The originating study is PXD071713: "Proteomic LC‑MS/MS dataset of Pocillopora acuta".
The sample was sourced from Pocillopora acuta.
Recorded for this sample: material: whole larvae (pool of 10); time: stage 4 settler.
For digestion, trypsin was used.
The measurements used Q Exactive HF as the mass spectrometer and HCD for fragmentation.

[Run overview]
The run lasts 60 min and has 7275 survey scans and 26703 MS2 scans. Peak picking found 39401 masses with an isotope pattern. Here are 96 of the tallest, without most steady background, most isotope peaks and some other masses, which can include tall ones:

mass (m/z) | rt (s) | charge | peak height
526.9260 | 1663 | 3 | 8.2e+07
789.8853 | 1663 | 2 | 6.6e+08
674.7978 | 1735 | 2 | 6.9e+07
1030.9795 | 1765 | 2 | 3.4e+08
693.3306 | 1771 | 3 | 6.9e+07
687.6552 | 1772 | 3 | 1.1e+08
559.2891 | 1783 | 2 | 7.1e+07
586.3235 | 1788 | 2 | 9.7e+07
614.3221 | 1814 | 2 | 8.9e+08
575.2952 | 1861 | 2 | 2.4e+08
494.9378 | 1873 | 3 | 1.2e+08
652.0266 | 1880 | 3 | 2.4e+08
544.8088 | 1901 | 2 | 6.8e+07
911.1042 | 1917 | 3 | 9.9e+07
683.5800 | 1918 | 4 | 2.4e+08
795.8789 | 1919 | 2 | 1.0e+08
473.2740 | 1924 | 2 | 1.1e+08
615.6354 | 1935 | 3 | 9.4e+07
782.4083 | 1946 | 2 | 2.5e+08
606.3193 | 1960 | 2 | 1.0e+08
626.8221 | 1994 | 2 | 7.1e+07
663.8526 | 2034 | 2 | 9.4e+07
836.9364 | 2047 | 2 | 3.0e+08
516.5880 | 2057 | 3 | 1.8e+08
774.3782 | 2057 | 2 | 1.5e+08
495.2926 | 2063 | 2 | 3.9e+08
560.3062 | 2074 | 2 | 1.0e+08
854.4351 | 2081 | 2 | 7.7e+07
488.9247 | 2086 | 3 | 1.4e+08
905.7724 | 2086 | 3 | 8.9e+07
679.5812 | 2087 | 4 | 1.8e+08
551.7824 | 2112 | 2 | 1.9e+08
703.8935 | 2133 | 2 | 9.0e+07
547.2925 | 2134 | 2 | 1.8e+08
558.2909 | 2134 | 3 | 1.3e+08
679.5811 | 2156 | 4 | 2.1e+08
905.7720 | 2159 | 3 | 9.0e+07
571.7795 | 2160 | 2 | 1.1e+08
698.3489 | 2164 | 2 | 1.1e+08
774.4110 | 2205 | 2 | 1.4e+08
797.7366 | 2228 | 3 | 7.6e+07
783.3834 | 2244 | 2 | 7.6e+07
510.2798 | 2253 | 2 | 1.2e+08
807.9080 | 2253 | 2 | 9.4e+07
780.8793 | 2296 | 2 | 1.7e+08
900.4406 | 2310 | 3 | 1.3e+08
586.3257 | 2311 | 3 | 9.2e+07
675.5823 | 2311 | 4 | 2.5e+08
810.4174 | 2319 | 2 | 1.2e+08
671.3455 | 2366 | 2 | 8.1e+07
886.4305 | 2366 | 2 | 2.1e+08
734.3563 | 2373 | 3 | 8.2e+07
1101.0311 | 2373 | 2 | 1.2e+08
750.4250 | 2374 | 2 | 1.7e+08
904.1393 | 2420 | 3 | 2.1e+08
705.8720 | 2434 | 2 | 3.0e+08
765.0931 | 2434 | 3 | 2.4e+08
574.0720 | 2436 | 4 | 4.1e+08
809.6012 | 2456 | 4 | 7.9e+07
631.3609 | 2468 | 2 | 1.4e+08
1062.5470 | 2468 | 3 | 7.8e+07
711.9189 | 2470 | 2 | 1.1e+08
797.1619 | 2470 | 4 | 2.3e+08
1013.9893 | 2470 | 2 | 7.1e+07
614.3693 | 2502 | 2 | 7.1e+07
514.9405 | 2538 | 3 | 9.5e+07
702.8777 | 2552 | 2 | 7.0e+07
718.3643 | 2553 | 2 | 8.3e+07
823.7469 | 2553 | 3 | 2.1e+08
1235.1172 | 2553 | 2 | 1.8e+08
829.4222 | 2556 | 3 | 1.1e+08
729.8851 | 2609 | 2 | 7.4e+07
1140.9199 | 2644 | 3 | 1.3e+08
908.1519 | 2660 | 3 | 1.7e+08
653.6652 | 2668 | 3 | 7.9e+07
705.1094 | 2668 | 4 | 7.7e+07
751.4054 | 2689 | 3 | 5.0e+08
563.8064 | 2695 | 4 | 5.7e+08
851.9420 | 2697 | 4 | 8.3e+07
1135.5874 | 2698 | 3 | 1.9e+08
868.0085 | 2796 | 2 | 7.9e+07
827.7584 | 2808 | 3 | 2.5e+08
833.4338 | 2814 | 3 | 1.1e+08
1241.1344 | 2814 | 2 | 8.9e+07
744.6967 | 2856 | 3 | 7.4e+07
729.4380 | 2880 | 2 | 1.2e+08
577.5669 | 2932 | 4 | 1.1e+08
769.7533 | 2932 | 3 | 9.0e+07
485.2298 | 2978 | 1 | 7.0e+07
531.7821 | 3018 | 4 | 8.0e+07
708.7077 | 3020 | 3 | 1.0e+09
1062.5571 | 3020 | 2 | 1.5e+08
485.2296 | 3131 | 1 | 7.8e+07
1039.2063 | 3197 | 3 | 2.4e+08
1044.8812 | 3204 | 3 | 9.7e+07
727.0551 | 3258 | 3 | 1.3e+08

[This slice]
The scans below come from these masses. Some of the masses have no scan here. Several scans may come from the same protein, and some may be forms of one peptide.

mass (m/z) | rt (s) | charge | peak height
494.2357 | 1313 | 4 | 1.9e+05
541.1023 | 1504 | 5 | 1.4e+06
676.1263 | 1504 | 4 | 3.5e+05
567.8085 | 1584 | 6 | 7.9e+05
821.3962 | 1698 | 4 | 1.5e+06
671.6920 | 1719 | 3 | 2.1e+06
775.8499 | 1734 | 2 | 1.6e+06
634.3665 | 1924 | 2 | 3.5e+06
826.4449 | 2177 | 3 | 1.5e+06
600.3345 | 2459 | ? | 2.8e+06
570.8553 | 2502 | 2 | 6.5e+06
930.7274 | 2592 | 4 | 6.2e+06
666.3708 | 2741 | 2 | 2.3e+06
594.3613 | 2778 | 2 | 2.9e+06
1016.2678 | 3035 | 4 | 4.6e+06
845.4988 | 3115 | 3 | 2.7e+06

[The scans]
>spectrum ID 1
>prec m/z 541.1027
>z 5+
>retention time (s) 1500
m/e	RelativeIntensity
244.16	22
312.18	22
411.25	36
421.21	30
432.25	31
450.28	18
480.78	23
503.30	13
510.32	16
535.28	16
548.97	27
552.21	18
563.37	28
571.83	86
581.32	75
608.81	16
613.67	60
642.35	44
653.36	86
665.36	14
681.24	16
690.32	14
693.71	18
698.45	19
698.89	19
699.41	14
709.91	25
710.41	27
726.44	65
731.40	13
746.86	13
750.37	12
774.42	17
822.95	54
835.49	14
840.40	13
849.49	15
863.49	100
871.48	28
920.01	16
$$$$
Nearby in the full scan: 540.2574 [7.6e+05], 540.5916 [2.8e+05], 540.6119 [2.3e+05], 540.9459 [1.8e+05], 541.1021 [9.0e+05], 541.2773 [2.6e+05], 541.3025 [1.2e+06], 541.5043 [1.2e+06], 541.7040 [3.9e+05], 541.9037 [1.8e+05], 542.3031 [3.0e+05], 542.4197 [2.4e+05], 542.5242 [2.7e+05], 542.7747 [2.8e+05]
Interpreted peaks: 312.18 = y2; 411.25 = y3; 510.32 = y4; 849.49 = y7; 503.30 = y8++; 571.83 = y9++; 653.36 = y10++; 709.91 = y11++; 774.42 = y12++; 822.95 = y13++; 548.97 = y13+++; 871.48 = y14++; 581.32 = y14+++; 920.01 = y15++; 613.67 = y15+++; 450.28 = b4; 563.37 = b5; 863.49 = b7; 432.25 = b7++; 480.78 = b8++; 642.35 = b11++; 698.89 = b12++; 693.71 = b17+++; 731.40 = b18+++; 835.49 = a7; 421.21 = PPPE internal; 710.41 = y11++ M+1
Peptide: RPPVIYHPPPEIYHRPEIVVHR
ID confidence: secure
Protein: Uncharacterized protein (pdam_00011478, A0A3M6TUQ3, Pocillopora damicornis)

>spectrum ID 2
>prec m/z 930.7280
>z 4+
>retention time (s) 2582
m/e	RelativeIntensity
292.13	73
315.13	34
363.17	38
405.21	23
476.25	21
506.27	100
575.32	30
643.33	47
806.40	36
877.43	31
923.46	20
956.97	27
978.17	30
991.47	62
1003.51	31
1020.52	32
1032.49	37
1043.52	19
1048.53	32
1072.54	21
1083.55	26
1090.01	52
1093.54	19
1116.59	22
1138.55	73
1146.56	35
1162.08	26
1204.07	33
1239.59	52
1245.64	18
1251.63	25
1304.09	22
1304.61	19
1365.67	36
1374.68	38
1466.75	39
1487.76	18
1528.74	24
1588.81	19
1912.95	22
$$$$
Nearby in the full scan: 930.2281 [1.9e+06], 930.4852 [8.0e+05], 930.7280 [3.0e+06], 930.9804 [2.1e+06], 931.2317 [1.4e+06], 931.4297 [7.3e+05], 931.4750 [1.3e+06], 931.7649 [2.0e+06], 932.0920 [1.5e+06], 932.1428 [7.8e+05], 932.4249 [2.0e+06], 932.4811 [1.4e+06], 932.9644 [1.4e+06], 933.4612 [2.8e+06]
Interpreted peaks: 506.27 = y4; 643.33 = y5; 806.40 = y6; 877.43 = y7; 991.47 = y8; 1138.55 = y9; 1251.63 = y10; 1365.67 = y11; 1528.74 = y12; 1912.95 = y16; 956.97 = y16++; 1093.54 = y19++; 1162.08 = y20++; 1466.75 = y27++; 978.17 = y27+++; 1048.53 = y29+++; 575.32 = b5; 923.46 = b9-NH3; 292.13 = YQ internal; 363.17 = YQA internal; 405.21 = LYQ internal
Peptide: VLYQAPNPGSVGVIHTTAPSSLYNLFNAYHPAYR isolated at M+2
ID confidence: probable
Protein: Uncharacterized protein (pdam_00011478, A0A3M6TUQ3, Pocillopora damicornis)

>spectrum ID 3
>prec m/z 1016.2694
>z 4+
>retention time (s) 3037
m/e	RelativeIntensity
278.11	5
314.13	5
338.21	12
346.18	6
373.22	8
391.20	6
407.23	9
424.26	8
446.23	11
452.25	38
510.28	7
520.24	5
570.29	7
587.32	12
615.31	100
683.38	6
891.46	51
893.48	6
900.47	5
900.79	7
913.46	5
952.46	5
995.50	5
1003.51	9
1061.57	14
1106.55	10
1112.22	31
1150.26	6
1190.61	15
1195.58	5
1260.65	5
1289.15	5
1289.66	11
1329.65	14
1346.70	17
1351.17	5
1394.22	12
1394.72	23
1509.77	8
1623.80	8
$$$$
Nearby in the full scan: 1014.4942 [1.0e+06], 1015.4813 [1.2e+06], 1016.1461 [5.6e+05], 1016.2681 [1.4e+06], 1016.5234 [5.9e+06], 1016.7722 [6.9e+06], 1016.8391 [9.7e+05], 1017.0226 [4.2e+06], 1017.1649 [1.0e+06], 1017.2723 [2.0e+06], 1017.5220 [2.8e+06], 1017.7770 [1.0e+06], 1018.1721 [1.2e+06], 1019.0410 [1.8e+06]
Interpreted peaks: 373.22 = y3; 510.28 = y4; 891.46 = y7; 446.23 = y7++; 1061.57 = y9; 1190.61 = y10; 1289.66 = y11; 1346.70 = y12; 1509.77 = y13; 1623.80 = y14; 1003.51 = y18++; 1289.15 = y23++; 1394.22 = y25++; 1112.22 = y30+++; 338.21 = b3; 452.25 = b4; 615.31 = b5; 424.26 = a4; 587.32 = a5; 278.11 = NY internal; 314.13 = PES internal; 391.20 = LNY internal; 1394.72 = y25++ M+1
Peptide: [Gln->pyro-Glu]-QLLNYIPESSFPIGHYTLPTALNYGVEGIPFHHTPR
ID confidence: probable
Protein: Uncharacterized protein (pdam_00011478, A0A3M6TUQ3, Pocillopora damicornis)

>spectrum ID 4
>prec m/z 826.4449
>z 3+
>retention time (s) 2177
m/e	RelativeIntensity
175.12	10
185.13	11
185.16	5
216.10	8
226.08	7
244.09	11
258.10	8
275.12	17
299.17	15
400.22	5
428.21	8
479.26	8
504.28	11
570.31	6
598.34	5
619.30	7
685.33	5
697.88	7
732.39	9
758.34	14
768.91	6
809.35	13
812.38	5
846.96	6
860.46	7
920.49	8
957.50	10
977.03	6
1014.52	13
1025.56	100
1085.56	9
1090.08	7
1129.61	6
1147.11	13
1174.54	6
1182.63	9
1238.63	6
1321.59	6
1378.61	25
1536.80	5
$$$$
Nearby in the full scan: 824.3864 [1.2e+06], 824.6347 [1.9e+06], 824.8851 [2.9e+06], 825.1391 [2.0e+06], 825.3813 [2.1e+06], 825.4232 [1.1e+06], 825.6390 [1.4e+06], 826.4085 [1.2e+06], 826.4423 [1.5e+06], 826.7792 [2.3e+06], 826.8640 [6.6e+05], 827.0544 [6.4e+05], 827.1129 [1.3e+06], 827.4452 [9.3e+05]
Interpreted peaks: 175.12 = y1; 504.28 = y4; 619.30 = y5; 732.39 = y6; 957.50 = y8; 479.26 = y8++; 1014.52 = y9; 1085.56 = y10; 1536.80 = y15; 768.91 = y15++; 846.96 = y16++; 920.49 = y17++; 977.03 = y18++; 1025.56 = y19++; 1090.08 = y20++; 1147.11 = y21++; 1182.63 = y22++; 185.13 = b2; 299.17 = b3; 428.21 = b4; 1238.63 = y12-NH3; 400.22 = a4; 216.10 = NE-CO internal; 226.08 = NE-H2O internal; 244.09 = NE internal
Peptide: IANEPLFRPPSGIAGPQLDTVER
ID confidence: secure
Protein: Uncharacterized protein (pdam_00011478, A0A3M6TUQ3, Pocillopora damicornis)

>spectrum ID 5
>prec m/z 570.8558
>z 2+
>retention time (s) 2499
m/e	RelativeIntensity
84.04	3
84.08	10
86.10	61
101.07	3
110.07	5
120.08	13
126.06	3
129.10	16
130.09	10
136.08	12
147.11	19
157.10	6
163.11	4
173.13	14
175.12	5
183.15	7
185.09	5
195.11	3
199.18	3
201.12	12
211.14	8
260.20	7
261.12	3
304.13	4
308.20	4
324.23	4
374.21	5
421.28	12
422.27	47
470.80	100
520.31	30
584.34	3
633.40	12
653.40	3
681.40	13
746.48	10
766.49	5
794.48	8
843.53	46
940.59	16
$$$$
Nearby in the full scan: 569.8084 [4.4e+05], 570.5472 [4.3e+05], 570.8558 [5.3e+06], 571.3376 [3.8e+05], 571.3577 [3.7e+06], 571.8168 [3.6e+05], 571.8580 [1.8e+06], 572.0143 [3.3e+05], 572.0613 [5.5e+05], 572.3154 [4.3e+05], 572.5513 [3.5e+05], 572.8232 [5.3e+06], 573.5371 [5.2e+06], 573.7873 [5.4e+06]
Interpreted peaks: 147.11 = y1; 260.20 = y2; 520.31 = y4; 633.40 = y5; 746.48 = y6; 843.53 = y7; 422.27 = y7++; 940.59 = y8; 470.80 = y8++; 201.12 = b2; 129.10 = y1-H2O; 130.09 = y1-NH3; 173.13 = a2; 157.10 = SP-CO internal; 183.15 = PL-CO internal; 185.09 = SP internal; 195.11 = PP internal; 211.14 = PL internal; 261.12 = PY internal; 308.20 = PPL internal; 324.23 = PLL internal; 374.21 = LPY internal; 421.28 = PPLL internal; 584.34 = PLLPY internal; 681.40 = PPLLPY internal; 84.08 = imm. K-NH3; 86.10 = imm. L/I; 136.08 = imm. Y
Peptide: LSPPLLPYLK
ID confidence: secure
Protein: Uncharacterized protein (pdam_00011478, A0A3M6TUQ3, Pocillopora damicornis)

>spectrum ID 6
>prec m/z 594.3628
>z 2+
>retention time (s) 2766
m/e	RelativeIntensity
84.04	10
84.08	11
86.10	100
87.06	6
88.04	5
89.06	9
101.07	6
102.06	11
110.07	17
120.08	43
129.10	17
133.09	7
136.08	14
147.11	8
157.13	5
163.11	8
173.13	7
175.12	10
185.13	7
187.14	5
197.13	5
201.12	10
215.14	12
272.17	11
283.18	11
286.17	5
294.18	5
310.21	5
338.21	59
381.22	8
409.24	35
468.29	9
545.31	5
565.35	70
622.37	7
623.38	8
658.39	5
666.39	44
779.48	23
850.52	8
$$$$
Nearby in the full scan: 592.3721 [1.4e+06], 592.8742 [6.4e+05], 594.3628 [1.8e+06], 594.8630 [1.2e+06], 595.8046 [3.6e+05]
Interpreted peaks: 175.12 = y1; 272.17 = y2; 468.29 = y4; 565.35 = y5; 283.18 = y5++; 666.39 = y6; 779.48 = y7; 850.52 = y8; 338.21 = b3; 409.24 = b4; 623.38 = b6; 84.04 = a1; 197.13 = a2; 310.21 = a3; 157.13 = LA-CO internal; 185.13 = LA internal; 187.14 = LT-CO internal; 215.14 = LT internal; 286.17 = ALT internal; 294.18 = PPV internal; 86.10 = imm. L/I; 101.07 = imm. Q
Peptide: [Gln->pyro-Glu]-QILALTPPVPR
ID confidence: secure
Protein: Uncharacterized protein (pdam_00011478, A0A3M6TUQ3, Pocillopora damicornis)

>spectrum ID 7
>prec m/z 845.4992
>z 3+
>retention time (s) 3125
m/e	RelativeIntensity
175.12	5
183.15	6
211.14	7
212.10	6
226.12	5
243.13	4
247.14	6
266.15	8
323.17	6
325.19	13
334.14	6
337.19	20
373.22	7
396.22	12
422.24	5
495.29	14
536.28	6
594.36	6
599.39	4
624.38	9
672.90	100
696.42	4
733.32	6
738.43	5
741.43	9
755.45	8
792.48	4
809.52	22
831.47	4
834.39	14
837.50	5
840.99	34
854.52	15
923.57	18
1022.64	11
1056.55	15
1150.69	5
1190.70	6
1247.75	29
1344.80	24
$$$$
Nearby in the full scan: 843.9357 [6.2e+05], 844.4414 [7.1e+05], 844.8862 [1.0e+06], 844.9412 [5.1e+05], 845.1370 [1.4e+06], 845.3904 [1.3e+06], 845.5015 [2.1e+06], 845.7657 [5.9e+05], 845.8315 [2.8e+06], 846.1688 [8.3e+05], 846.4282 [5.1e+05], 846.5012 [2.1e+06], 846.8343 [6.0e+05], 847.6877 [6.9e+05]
Interpreted peaks: 175.12 = y1; 373.22 = y3; 599.39 = y5; 809.52 = y7; 923.57 = y8; 1022.64 = y9; 1150.69 = y10; 1247.75 = y11; 624.38 = y11++; 1344.80 = y12; 672.90 = y12++; 840.99 = y16++; 247.14 = b2; 755.45 = b7; 854.52 = b8; 1190.70 = b12; 183.15 = LP-CO internal; 211.14 = LP internal; 212.10 = PN internal; 226.12 = PQ internal; 266.15 = PPA internal; 323.17 = PPQ internal; 325.19 = LPN internal; 337.19 = PPAA internal; 396.22 = PNLA internal; 422.24 = PPQV internal; 495.29 = PNLAV internal; 536.28 = PPQVN internal
Peptide: VFLPNLAVPPAAPPQVNPLLLTPR
ID confidence: secure
Protein: Uncharacterized protein (pdam_00011478, A0A3M6TUQ3, Pocillopora damicornis)

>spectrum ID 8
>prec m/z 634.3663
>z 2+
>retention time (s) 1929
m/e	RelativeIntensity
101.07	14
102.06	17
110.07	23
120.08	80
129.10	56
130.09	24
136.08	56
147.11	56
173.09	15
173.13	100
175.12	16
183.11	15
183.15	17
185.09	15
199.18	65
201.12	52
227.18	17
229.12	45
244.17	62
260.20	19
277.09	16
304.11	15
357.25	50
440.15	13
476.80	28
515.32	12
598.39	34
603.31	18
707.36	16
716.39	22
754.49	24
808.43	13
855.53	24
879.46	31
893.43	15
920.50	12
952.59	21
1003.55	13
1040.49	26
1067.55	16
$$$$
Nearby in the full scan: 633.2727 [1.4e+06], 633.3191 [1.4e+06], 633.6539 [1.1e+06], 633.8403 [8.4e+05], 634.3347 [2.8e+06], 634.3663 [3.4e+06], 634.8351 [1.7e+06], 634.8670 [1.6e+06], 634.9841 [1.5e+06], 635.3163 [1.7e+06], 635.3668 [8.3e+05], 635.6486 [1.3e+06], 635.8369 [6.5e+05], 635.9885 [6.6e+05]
Interpreted peaks: 147.11 = y1; 260.20 = y2; 357.25 = y3; 598.39 = y6; 754.49 = y8; 855.53 = y9; 952.59 = y10; 476.80 = y10++; 229.12 = b2; 129.10 = y1-H2O; 130.09 = y1-NH3; 201.12 = a2
Peptide: LDSPTGVGALPLK
ID confidence: secure
Protein: Uncharacterized protein (pdam_00011478, A0A3M6TUQ3, Pocillopora damicornis)

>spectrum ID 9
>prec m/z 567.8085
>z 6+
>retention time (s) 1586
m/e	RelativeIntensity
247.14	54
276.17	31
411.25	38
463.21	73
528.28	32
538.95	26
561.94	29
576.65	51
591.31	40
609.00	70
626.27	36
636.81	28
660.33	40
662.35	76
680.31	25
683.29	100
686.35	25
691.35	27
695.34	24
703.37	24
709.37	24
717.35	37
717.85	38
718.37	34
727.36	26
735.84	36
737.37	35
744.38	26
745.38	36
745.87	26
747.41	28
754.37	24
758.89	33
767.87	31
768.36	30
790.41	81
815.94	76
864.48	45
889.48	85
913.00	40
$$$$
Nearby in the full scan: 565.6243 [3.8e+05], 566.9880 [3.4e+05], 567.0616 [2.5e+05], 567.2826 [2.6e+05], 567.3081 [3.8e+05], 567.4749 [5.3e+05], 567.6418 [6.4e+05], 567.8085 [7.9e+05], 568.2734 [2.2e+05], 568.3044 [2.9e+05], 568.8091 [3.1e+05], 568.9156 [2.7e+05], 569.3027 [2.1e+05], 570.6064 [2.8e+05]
Interpreted peaks: 411.25 = y3; 815.94 = y13++; 864.48 = y14++; 576.65 = y14+++; 913.00 = y15++; 609.00 = y15+++; 703.37 = b18+++; 247.14 = y4-NH3++; 680.31 = b6-H2O
Peptide: NSIVM[Oxidation]HRPPIIYHPPPEIYHRPDIVVHR isolated at M+3
ID confidence: uncertain
Protein: Uncharacterized protein (pdam_00011478, A0A3M6TUQ3, Pocillopora damicornis), if the peptide is right

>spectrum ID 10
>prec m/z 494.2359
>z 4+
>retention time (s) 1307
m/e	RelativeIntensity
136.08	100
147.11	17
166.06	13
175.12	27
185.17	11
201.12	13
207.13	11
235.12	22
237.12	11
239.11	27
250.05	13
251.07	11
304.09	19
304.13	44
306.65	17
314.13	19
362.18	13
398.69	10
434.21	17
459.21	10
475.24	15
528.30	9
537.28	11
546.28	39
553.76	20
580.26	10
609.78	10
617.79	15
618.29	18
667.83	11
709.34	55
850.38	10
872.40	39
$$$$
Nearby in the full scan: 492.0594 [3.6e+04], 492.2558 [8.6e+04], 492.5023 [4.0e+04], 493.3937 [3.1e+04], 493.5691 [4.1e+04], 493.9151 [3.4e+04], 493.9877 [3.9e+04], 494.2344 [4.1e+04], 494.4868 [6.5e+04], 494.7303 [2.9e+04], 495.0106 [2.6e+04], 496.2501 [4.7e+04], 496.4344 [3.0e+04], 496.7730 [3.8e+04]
Interpreted peaks: 175.12 = y1; 475.24 = y4; 546.28 = y5; 709.34 = y6; 872.40 = y7; 553.76 = y9++; 617.79 = y11++; 239.11 = b2; 398.69 = b7++; 434.21 = b8++; 459.21 = b4-H2O; 207.13 = PH-CO internal; 235.12 = PH internal; 136.08 = imm. Y; 618.29 = y11++ M+1
Peptide: HTHTYVGAPHYYAGGWR isolated at M+1
ID confidence: secure
Protein: Uncharacterized protein (pdam_00011478, A0A3M6TUQ3, Pocillopora damicornis)

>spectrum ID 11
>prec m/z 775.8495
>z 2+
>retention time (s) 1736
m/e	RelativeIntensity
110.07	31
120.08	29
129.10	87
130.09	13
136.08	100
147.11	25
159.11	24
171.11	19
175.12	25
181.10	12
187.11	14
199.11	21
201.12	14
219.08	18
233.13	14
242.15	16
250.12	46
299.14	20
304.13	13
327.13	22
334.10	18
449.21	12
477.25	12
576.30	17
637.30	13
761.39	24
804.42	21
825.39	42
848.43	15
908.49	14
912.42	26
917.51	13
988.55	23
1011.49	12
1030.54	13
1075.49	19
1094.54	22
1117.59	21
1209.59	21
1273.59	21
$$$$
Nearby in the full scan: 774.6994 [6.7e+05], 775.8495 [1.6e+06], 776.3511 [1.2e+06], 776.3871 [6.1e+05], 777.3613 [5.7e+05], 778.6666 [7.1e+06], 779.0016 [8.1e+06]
Interpreted peaks: 175.12 = y1; 825.39 = y7; 912.42 = y8; 1075.49 = y9; 1273.59 = y11; 637.30 = y11++; 761.39 = y7-CH4SO; 848.43 = y8-CH4SO; 1011.49 = y9-CH4SO; 1209.59 = y11-CH4SO; 250.12 = a2; 449.21 = PTYS internal; 120.08 = imm. F; 136.08 = imm. Y
Peptide: NYPTYSPFATM[Oxidation]SR
ID confidence: probable
Protein: Uncharacterized protein (pdam_00011478, A0A3M6TUQ3, Pocillopora damicornis)

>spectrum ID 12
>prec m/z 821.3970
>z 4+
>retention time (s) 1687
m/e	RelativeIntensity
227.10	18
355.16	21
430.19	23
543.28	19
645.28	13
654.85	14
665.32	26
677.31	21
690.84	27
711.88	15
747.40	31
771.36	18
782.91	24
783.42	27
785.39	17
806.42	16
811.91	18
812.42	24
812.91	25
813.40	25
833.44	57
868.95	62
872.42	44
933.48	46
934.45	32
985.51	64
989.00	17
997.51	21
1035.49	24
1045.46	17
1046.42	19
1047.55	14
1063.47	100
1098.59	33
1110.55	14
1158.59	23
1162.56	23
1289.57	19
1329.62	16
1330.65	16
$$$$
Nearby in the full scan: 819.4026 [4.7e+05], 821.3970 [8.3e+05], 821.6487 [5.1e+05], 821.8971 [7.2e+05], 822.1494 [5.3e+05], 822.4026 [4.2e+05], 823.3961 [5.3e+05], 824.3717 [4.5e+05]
Interpreted peaks: 654.85 = y11++; 711.88 = y12++; 747.40 = y13++; 782.91 = y14++; 833.44 = y15++; 868.95 = y16++; 933.48 = y17++; 997.51 = y18++; 1110.55 = y20++; 771.36 = b6; 1063.47 = b8; 1289.57 = b10; 645.28 = b10++; 989.00 = y18-NH3++; 1045.46 = b8-H2O; 227.10 = EP internal; 355.16 = PEQ internal; 430.19 = QEAT internal; 783.42 = y14++ M+1
Peptide: EIQREDYEPEQEATAANPGDLLQEQRPR
ID confidence: probable
Protein: Uncharacterized protein (pdam_00011478, A0A3M6TUQ3, Pocillopora damicornis)

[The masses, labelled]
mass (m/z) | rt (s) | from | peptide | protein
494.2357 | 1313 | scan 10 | HTHTYVGAPHYYAGGWR isolated at M+1 | Uncharacterized protein (A0A3M6TUQ3)
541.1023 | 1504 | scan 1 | RPPVIYHPPPEIYHRPEIVVHR | Uncharacterized protein (A0A3M6TUQ3)
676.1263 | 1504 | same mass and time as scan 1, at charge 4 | RPPVIYHPPPEIYHRPEIVVHR | Uncharacterized protein (A0A3M6TUQ3)
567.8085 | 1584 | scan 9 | NSIVM[Oxidation]HRPPIIYHPPPEIYHRPDIVVHR isolated at M+3 (uncertain) | Uncharacterized protein (A0A3M6TUQ3), if the peptide is right
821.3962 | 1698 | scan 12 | EIQREDYEPEQEATAANPGDLLQEQRPR | Uncharacterized protein (A0A3M6TUQ3)
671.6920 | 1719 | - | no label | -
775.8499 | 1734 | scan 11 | NYPTYSPFATM[Oxidation]SR | Uncharacterized protein (A0A3M6TUQ3)
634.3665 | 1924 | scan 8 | LDSPTGVGALPLK | Uncharacterized protein (A0A3M6TUQ3)
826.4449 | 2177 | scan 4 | IANEPLFRPPSGIAGPQLDTVER | Uncharacterized protein (A0A3M6TUQ3)
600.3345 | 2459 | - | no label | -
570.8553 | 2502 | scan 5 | LSPPLLPYLK | Uncharacterized protein (A0A3M6TUQ3)
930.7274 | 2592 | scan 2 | VLYQAPNPGSVGVIHTTAPSSLYNLFNAYHPAYR isolated at M+2 | Uncharacterized protein (A0A3M6TUQ3)
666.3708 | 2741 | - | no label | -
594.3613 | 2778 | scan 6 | [Gln->pyro-Glu]-QILALTPPVPR | Uncharacterized protein (A0A3M6TUQ3)
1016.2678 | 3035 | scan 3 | [Gln->pyro-Glu]-QLLNYIPESSFPIGHYTLPTALNYGVEGIPFHHTPR | Uncharacterized protein (A0A3M6TUQ3)
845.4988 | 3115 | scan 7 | VFLPNLAVPPAAPPQVNPLLLTPR | Uncharacterized protein (A0A3M6TUQ3)

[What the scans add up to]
- Scans 1, 2, 3, 4, 5, 6, 7, 8, 10, 11 and 12: 11 peptides of Uncharacterized protein (pdam_00011478, A0A3M6TUQ3, Pocillopora damicornis). These scans cover residues 1428-1449, 3899-3915, 4546-4579, 4628-4638, 4652-4674, 4779-4814, 5516-5543, 5981-5993, 6030-6052 and 6081-6104 of its 6206 residues. Scan 9 may belong here too.